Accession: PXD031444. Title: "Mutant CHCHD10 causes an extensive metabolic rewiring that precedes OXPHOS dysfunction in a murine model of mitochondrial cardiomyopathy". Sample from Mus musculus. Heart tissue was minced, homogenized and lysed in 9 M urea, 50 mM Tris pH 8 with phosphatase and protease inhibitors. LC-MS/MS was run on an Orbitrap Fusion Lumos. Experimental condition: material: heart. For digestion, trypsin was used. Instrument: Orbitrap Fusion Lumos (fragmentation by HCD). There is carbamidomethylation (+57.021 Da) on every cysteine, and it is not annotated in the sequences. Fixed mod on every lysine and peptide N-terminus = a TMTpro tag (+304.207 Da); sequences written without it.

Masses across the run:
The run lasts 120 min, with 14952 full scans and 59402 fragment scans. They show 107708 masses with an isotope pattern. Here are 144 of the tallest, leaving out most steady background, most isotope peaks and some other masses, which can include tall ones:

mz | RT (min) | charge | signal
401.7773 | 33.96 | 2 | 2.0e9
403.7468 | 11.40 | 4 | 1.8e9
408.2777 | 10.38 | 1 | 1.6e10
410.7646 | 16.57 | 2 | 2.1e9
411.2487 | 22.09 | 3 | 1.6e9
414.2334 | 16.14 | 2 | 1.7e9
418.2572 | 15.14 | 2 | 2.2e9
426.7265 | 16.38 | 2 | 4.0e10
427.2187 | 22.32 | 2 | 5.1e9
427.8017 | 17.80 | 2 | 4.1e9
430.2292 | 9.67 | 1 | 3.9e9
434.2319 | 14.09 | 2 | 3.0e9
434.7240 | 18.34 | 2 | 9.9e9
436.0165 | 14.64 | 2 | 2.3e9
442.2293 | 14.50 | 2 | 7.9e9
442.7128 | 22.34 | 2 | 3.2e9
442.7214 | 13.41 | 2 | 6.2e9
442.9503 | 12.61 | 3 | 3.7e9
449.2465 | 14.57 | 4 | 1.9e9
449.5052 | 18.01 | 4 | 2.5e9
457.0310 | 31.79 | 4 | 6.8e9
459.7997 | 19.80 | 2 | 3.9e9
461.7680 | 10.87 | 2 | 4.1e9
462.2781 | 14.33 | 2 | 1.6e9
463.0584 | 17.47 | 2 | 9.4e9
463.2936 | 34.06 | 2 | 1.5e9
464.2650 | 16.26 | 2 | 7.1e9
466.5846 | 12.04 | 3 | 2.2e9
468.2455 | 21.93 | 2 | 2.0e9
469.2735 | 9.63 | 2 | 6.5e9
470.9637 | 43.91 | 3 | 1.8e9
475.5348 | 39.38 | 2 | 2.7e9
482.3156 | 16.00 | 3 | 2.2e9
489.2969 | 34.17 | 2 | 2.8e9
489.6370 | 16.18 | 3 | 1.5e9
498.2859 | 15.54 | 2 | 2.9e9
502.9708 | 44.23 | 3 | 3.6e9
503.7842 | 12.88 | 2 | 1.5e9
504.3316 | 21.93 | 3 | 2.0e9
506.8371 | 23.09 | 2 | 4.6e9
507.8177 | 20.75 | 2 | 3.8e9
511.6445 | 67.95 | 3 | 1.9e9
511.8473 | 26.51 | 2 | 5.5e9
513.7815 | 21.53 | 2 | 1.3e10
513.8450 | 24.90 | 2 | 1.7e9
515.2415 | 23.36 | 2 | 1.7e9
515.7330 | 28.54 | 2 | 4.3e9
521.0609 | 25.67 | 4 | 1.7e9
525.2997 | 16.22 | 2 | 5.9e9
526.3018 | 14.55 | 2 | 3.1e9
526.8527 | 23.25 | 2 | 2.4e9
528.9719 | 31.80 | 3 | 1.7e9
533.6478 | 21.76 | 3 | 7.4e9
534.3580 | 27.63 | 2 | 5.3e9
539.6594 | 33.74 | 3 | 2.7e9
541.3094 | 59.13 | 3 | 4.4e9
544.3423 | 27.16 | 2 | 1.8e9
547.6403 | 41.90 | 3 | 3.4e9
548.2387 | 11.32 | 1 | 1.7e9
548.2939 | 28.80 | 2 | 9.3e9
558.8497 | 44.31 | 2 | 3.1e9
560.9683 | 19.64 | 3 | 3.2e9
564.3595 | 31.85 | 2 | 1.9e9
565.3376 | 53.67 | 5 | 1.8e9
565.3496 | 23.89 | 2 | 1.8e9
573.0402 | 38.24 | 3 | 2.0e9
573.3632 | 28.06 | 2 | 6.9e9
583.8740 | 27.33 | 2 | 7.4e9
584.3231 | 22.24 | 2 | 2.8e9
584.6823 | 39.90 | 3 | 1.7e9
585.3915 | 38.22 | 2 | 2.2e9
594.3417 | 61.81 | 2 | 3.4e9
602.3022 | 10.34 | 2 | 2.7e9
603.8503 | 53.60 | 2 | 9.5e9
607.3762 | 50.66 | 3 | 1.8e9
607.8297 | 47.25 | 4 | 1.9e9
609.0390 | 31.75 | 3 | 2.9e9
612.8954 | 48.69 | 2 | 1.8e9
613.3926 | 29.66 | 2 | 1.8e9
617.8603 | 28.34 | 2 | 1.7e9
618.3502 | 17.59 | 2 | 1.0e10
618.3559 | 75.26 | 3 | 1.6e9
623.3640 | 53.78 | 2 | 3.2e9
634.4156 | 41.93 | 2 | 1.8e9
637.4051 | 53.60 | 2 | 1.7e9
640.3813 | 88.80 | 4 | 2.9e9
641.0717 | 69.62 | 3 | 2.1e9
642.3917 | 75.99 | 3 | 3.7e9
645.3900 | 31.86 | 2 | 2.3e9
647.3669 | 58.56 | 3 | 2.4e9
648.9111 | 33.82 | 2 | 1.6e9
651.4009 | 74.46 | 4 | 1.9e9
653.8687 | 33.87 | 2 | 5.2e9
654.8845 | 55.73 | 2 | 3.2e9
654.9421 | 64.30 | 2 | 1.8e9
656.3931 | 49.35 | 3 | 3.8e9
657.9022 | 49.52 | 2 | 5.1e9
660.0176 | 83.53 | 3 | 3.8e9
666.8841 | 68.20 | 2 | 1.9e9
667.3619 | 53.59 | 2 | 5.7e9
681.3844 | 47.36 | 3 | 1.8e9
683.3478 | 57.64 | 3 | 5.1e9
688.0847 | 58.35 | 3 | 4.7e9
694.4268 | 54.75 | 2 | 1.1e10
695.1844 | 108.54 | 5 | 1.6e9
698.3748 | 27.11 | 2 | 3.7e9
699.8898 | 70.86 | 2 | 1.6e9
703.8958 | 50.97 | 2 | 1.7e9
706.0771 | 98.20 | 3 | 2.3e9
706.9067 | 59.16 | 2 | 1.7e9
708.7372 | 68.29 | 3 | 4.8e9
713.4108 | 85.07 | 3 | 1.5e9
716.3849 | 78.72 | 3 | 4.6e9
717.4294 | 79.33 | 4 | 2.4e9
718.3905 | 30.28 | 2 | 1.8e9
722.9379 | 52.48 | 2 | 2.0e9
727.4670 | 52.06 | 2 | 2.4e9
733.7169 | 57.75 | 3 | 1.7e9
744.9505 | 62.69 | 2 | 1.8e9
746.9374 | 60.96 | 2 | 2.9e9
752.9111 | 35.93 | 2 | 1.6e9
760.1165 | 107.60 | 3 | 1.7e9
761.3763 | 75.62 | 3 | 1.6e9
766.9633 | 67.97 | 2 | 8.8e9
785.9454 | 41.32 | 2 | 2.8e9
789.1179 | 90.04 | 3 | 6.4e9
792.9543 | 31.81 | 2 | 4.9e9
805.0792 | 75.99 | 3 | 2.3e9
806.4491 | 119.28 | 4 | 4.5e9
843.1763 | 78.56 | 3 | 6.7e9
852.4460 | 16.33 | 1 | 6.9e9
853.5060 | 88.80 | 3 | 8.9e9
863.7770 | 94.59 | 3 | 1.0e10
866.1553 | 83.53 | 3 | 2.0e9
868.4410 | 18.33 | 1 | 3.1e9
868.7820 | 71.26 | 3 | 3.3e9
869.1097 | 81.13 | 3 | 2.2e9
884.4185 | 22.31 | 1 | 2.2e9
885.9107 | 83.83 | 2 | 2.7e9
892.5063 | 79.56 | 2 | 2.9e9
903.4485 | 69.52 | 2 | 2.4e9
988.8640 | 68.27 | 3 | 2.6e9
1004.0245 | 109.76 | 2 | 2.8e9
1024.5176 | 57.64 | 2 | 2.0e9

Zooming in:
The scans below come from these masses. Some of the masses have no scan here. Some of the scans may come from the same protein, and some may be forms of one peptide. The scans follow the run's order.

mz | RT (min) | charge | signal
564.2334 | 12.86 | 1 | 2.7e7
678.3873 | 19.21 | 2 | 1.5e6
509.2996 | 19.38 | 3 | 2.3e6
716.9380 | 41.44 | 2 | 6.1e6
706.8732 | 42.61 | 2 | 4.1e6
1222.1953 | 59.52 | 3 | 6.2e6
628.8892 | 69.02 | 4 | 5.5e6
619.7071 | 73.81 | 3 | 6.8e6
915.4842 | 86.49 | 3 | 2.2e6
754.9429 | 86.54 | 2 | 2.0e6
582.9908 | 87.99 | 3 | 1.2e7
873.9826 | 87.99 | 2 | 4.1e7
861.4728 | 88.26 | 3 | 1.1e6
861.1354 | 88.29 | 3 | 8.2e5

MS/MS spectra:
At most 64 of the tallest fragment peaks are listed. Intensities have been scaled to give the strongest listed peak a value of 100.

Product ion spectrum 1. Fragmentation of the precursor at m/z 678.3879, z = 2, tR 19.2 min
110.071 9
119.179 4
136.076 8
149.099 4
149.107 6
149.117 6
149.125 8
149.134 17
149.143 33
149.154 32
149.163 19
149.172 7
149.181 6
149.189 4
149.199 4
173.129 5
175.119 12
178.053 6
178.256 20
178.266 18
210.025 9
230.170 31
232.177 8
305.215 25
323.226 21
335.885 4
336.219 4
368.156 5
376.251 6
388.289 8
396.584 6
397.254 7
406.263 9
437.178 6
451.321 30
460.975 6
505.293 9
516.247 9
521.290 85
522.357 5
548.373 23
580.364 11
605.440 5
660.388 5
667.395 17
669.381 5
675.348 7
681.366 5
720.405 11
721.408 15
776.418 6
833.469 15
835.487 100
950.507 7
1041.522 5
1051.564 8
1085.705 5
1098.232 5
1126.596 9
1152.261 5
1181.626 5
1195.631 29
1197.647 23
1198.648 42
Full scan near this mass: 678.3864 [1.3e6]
Call: TDPASEK, probability 90%
Identified fragments:
451.321,y1
580.364,y2
667.395,y3
835.487,y5
950.507,y6
406.263,b1
521.290,b2
776.418,b5
721.408,y4-NH3
669.381,prec-H2O++
305.215,intact tag

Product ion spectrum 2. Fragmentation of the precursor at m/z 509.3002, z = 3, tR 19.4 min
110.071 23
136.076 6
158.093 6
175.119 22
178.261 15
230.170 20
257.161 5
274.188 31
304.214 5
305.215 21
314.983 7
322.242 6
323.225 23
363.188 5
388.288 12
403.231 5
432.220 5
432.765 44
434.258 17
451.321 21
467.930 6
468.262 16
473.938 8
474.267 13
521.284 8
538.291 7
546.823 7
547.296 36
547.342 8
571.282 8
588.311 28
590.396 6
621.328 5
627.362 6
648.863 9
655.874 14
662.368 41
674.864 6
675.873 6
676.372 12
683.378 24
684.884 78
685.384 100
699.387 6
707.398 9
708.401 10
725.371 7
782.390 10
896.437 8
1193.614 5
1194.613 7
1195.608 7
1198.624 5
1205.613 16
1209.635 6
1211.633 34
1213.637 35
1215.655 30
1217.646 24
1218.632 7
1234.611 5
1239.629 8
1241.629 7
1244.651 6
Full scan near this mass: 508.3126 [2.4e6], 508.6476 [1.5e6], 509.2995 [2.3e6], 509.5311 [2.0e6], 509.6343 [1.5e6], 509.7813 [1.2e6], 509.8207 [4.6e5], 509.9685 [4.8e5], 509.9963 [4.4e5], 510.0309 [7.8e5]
Call: ELDQERK, probability 95%
Identified fragments:
451.321,y1
304.214,y2++
432.765,y4++
546.823,y6++
434.258,b1
547.342,b2
662.368,b3
538.291,b6++
590.396,y2-NH3
305.215,intact tag

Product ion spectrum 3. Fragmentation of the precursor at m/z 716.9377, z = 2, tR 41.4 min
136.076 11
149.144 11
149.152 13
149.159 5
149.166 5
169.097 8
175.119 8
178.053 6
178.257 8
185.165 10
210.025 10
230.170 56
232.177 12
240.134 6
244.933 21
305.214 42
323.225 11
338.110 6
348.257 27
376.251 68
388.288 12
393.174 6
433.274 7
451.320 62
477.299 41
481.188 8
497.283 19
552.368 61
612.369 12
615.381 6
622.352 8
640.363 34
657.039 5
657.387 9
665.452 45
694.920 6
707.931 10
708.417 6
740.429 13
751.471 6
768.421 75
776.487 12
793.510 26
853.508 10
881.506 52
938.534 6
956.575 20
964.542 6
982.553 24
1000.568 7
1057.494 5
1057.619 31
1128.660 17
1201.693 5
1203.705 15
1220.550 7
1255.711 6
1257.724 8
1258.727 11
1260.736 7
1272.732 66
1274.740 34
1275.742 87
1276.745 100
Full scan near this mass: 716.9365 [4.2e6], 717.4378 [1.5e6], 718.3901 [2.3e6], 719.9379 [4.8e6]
Call: ATYQLTK, probability 99%
Identified fragments:
451.320,y1
552.368,y2
665.452,y3
793.510,y4
956.575,y5
1057.619,y6
376.251,b1
477.299,b2
640.363,b3
768.421,b4
881.506,b5
982.553,b6
776.487,y4-NH3
622.352,b3-H2O
964.542,b6-H2O
348.257,a1
612.369,a3
740.429,a4
853.508,a5
707.931,prec-H2O++
708.417,prec-NH3++
393.174,int(TYQ)
136.076,Y immonium
305.214,intact tag

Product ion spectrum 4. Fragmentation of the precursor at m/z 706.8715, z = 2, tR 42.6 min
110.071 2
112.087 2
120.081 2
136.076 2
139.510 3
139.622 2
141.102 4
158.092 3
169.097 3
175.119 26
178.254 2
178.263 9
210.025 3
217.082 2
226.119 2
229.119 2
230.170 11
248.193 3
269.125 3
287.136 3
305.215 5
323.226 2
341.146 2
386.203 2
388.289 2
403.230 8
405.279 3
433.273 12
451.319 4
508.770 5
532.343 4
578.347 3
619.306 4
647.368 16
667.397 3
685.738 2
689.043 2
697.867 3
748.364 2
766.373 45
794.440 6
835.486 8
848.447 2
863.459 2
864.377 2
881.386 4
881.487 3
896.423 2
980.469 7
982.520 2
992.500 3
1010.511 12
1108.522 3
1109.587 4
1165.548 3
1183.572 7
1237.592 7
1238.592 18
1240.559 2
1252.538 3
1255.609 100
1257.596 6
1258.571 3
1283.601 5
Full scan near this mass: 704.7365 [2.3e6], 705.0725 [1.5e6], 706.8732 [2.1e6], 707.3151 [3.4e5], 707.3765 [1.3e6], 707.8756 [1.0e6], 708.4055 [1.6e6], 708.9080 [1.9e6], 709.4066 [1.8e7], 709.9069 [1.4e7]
Call: QVDFSEVER, probability 99%
Identified fragments:
175.119,y1
403.230,y3
619.306,y5
766.373,y6
980.469,y8
433.273,b1
532.343,b2
647.368,b3
794.440,b4
1010.511,b6
1109.587,b7
158.092,y1-NH3
287.136,y2-NH3
386.203,y3-NH3
748.364,y6-H2O
864.377,y7-NH3
863.459,b5-H2O
992.500,b6-H2O
405.279,a1
982.520,a6
697.867,prec-H2O++
112.087,R-NH3 immonium
120.081,F immonium
305.215,intact tag

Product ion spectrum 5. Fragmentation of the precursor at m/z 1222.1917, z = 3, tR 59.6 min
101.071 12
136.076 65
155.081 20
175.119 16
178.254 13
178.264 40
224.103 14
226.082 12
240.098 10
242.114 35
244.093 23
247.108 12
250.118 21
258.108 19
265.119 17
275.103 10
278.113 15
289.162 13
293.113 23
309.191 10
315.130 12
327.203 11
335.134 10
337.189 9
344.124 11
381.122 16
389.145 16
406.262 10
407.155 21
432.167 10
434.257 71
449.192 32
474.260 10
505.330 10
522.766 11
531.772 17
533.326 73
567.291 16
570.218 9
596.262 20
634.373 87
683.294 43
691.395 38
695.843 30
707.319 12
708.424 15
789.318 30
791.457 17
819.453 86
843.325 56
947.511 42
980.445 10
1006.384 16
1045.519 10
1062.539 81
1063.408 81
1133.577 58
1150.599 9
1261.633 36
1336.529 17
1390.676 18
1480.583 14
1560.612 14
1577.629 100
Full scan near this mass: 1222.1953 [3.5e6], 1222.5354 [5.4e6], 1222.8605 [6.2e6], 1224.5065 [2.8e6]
Call: EVTGQQDAQEYENYQPGSLCGYCSFCNR, probability 99%
Identified fragments:
175.119,y1
289.162,y2
449.192,y3
596.262,y4
683.294,y5
843.325,y6
1006.384,y7
1063.408,y8
1336.529,y10
1480.583,y12
1577.629,y13
789.318,y13++
434.257,b1
533.326,b2
634.373,b3
691.395,b4
819.453,b5
947.511,b6
1062.539,b7
1133.577,b8
1261.633,b9
1390.676,b10
432.167,y3-NH3
1560.612,y13-NH3
1045.519,b7-NH3
406.262,a1
505.330,a2
791.457,a5
155.081,int(PG)
224.103,int(PGS-H2O)
240.098,int(QE-H2O)
242.114,int(PGS)
244.093,int(QD)
250.118,int(NY-CO)
258.108,int(QE)
265.119,int(EY-CO)
275.103,int(EY-H2O)
278.113,int(NY)
293.113,int(EY)
315.130,int(QDA)
381.122,int(CGY)
389.145,int(YEN-H2O)
407.155,int(YEN)
570.218,int(YENY)
101.071,Q immonium
136.076,Y immonium

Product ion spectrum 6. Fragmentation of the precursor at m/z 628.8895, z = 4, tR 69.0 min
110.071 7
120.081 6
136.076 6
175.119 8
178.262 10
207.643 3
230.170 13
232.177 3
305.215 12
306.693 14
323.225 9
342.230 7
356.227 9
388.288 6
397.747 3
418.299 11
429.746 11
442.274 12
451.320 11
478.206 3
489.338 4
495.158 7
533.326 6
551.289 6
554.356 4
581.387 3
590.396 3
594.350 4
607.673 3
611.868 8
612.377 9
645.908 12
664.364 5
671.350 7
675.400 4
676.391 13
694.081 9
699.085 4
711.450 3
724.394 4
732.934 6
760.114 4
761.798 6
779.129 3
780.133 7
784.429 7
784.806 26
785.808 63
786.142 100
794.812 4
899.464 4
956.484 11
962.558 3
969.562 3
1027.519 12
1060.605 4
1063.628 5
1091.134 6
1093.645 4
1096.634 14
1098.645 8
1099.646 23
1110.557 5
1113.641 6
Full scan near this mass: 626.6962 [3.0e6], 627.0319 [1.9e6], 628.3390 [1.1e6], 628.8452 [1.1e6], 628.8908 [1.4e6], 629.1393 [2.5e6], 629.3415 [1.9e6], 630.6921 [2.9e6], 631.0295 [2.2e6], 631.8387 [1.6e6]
Call: LAGEKDELLSQIRK, probability 90%
Identified fragments:
451.320,y1
581.387,y7++
645.908,y8++
699.085,y13+++
418.299,b1
489.338,b2
675.400,b4
554.356,b5++
611.868,b6++
676.391,b7++
732.934,b8++
590.396,y2-NH3
305.215,intact tag

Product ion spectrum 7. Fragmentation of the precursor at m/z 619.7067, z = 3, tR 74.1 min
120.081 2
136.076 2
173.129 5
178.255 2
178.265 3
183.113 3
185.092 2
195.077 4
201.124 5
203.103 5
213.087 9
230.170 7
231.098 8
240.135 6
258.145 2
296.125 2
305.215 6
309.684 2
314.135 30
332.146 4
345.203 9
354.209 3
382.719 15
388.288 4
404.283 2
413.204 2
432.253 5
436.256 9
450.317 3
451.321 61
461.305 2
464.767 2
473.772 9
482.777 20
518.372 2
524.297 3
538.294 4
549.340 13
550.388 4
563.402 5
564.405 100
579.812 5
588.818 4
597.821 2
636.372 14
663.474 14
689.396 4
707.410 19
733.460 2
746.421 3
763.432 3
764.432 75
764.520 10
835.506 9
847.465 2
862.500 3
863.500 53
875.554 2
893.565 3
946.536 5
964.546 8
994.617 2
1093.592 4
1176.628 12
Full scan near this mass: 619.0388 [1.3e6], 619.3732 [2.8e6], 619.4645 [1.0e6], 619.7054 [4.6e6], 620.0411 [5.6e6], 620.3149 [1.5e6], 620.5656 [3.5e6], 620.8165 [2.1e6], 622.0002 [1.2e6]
Call: MLSAGVTETVLK, probability 99%
Identified fragments:
451.321,y1
564.405,y2
663.474,y3
764.520,y4
893.565,y5
994.617,y6
436.256,b1
549.340,b2
636.372,b3
707.410,b4
764.432,b5
863.500,b6
964.546,b7
1093.592,b8
875.554,y5-H2O
689.396,b4-H2O
746.421,b5-H2O
946.536,b7-H2O
1176.628,b9-H2O
835.506,a6
173.129,int(LS-CO)
183.113,int(LS-H2O)
201.124,int(LS)
203.103,int(TE-CO)
213.087,int(TE-H2O)
231.098,int(TE)
240.135,int(GVT-H2O)
258.145,int(GVT)
314.135,int(TET-H2O)
332.146,int(TET)
305.215,intact tag

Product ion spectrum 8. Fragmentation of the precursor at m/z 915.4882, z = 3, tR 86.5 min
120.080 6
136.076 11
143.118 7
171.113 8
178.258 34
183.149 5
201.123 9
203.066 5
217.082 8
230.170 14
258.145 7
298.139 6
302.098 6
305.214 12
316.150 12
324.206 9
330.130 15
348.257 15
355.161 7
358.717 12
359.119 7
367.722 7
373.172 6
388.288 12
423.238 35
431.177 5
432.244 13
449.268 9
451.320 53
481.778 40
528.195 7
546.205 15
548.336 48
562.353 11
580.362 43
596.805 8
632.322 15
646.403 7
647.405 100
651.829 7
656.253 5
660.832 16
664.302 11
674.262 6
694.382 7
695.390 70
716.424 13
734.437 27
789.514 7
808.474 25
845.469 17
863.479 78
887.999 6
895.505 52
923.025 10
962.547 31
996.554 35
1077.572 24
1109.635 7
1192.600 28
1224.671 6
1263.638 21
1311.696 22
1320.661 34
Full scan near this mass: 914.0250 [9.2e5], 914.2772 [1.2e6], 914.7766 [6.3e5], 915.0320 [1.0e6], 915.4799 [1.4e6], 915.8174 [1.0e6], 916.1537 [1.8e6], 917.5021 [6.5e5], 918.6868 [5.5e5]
Call: GSVVSEVDDAGISDLTSLDEK, probability 99%
Identified fragments:
451.320,y1
580.362,y2
695.390,y3
808.474,y4
895.505,y5
996.554,y6
1109.635,y7
1224.671,y8
1311.696,y9
449.268,b2
548.336,b3
647.405,b4
734.437,b5
863.479,b6
962.547,b7
1077.572,b8
1192.600,b9
1263.638,b10
1320.661,b11
562.353,y2-H2O
716.424,b5-H2O
845.469,b6-H2O
143.118,int(GI-CO)
171.113,int(GI)
201.123,int(IS)
203.066,int(SD)
217.082,int(SE)
258.145,int(GIS)
298.139,int(VSE-H2O)
302.098,int(DDA)
316.150,int(VSE)
330.130,int(VDD)
359.119,int(DDAG)
373.172,int(GISD)
431.177,int(SEVD)
305.214,intact tag

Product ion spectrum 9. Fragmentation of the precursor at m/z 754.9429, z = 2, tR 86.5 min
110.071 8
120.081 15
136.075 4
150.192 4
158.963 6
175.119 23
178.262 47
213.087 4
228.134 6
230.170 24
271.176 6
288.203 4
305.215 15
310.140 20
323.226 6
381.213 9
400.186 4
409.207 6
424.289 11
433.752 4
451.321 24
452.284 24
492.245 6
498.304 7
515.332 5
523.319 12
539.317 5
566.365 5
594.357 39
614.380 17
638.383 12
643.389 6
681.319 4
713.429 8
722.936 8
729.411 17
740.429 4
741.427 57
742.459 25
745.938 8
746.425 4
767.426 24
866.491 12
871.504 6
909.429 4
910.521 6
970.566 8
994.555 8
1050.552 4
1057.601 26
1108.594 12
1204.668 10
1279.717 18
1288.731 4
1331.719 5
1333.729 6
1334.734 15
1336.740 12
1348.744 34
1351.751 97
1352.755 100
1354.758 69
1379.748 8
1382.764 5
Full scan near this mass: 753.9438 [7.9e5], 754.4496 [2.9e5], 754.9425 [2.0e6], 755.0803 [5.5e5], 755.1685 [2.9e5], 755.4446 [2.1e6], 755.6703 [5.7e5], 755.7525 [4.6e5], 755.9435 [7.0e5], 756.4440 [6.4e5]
Call: FSVEVQNLLR, probability 99%
Identified fragments:
175.119,y1
288.203,y2
515.332,y4
643.389,y5
742.459,y6
871.504,y7
970.566,y8
1057.601,y9
452.284,b1
539.317,b2
638.383,b3
767.426,b4
866.491,b5
994.555,b6
1108.594,b7
271.176,y2-NH3
498.304,y4-NH3
1204.668,b8-NH3
424.289,a1
745.938,prec-H2O++
746.425,prec-NH3++
120.081,F immonium
305.215,intact tag

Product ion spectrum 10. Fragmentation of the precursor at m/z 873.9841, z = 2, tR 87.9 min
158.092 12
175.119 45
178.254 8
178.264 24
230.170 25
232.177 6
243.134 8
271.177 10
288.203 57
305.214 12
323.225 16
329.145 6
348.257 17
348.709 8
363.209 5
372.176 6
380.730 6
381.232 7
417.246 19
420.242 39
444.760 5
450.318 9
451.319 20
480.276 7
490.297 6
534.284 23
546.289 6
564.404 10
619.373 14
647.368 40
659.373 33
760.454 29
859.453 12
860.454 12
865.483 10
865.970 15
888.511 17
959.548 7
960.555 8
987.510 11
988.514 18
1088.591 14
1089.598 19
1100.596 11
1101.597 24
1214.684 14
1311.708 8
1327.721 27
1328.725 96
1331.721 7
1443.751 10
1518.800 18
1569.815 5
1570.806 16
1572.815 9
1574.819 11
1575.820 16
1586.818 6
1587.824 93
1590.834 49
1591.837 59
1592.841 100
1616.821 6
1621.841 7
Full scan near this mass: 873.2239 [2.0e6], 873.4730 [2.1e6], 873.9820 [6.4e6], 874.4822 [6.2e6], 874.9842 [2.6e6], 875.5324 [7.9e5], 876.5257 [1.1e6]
Call: NNLLQAELEELR as its M+1 isotope, probability 90%
Identified fragments:
175.119,y1
288.203,y2
417.246,y3
546.289,y4
659.373,y5
859.453,y7
987.510,y8
1100.596,y9
1327.721,y11
158.092,y1-NH3
271.177,y2-NH3
305.214,intact tag
860.454,y7 isotope
988.514,y8 isotope
1101.597,y9 isotope
1328.725,y11 isotope

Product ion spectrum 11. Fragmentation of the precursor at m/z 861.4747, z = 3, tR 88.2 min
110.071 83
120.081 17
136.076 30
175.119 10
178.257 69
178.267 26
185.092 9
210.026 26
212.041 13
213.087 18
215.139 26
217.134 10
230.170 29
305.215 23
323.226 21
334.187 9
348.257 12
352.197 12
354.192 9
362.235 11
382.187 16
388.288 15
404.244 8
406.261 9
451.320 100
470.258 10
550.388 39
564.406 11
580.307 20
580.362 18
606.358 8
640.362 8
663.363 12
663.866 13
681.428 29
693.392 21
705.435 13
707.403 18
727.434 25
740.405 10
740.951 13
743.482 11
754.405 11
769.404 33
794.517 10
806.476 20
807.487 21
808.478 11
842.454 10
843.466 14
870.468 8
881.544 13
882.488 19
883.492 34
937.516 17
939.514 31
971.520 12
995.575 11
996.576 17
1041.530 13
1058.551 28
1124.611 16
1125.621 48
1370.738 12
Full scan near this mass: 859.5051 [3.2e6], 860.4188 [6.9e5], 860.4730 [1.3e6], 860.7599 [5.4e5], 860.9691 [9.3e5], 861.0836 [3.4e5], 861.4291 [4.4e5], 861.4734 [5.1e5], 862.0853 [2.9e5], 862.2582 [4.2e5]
Call: GPFTYTSPSNTELSLMVK as its M+2 isotope, probability 98%
Identified fragments:
451.320,y1
550.388,y2
681.428,y3
794.517,y4
881.544,y5
362.235,b1
606.358,b3
707.403,b4
870.468,b5
971.520,b6
1058.551,b7
120.081,F immonium
136.076,Y immonium
305.215,intact tag

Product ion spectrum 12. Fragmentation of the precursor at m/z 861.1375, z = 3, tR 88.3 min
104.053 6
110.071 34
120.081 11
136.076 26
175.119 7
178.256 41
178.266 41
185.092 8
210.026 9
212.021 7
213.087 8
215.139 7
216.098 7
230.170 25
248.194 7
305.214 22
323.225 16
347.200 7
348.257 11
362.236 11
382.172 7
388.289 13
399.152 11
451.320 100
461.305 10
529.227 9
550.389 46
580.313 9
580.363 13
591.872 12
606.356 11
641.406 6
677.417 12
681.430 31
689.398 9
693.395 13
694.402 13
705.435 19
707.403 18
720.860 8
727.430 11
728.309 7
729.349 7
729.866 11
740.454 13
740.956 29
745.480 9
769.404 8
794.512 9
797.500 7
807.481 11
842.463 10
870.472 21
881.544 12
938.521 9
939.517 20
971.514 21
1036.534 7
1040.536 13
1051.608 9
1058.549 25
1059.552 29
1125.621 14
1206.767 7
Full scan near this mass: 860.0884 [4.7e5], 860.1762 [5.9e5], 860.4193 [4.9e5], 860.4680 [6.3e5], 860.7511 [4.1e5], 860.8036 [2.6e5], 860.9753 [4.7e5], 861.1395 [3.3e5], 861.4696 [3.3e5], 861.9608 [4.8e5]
Call: GPFTYTSPSNTELSLMVK as its M+1 isotope, probability 98%
Identified fragments:
451.320,y1
550.389,y2
681.430,y3
794.512,y4
881.544,y5
362.236,b1
606.356,b3
707.403,b4
870.472,b5
971.514,b6
1058.549,b7
689.398,b4-H2O
1040.536,b7-H2O
529.227,int(PSNTE)
104.053,M immonium
120.081,F immonium
136.076,Y immonium
305.214,intact tag
1059.552,b7 isotope

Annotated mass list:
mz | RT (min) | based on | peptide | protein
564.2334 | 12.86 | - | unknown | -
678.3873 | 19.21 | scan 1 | TDPASEK | Rap1gds1
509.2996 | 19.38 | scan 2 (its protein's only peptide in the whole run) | ELDQERK | Tpm1 (or a close relative) (rests on one peptide)
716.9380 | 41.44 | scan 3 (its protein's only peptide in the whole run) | ATYQLTK | Vars2 (rests on one peptide)
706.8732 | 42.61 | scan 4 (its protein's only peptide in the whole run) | QVDFSEVER | Serpine1 (rests on one peptide)
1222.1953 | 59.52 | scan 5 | EVTGQQDAQEYENYQPGSLCGYCSFCNR | Hrc
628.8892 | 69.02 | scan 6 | LAGEKDELLSQIRK | Lrrfip2
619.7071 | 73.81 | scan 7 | MLSAGVTETVLK | Rap1gds1
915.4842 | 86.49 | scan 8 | GSVVSEVDDAGISDLTSLDEK | Lrrfip2
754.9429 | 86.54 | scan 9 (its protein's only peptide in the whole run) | FSVEVQNLLR | Adgre5 (rests on one peptide)
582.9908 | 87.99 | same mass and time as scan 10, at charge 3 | NNLLQAELEELR as its M+1 isotope | Myh6 (or a close relative)
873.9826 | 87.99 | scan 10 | NNLLQAELEELR as its M+1 isotope | Myh6 (or a close relative)
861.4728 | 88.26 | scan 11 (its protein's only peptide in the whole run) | GPFTYTSPSNTELSLMVK as its M+2 isotope | Adgre5 (rests on one peptide)
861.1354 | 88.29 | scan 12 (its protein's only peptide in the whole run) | GPFTYTSPSNTELSLMVK as its M+1 isotope | Adgre5 (rests on one peptide)

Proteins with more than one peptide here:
- Scans 1 and 7: 2 peptides of Rap1 GTPase-GDP dissociation stimulator 1 (Rap1gds1, E9Q912). These scans cover residues 147-153 and 398-409 of its 607 residues.
- Scans 6 and 8: 2 peptides of Leucine-rich repeat flightless-interacting protein 2 (Lrrfip2, A0A668KLE1). These scans cover residues 276-296 and 574-587 of its 722 residues.
- Scans 9, 11 and 12: 2 peptides of Adhesion G protein-coupled receptor E5 (Adgre5, Q9Z0M6). These scans cover residues 282-291 and 346-363 of its 818 residues.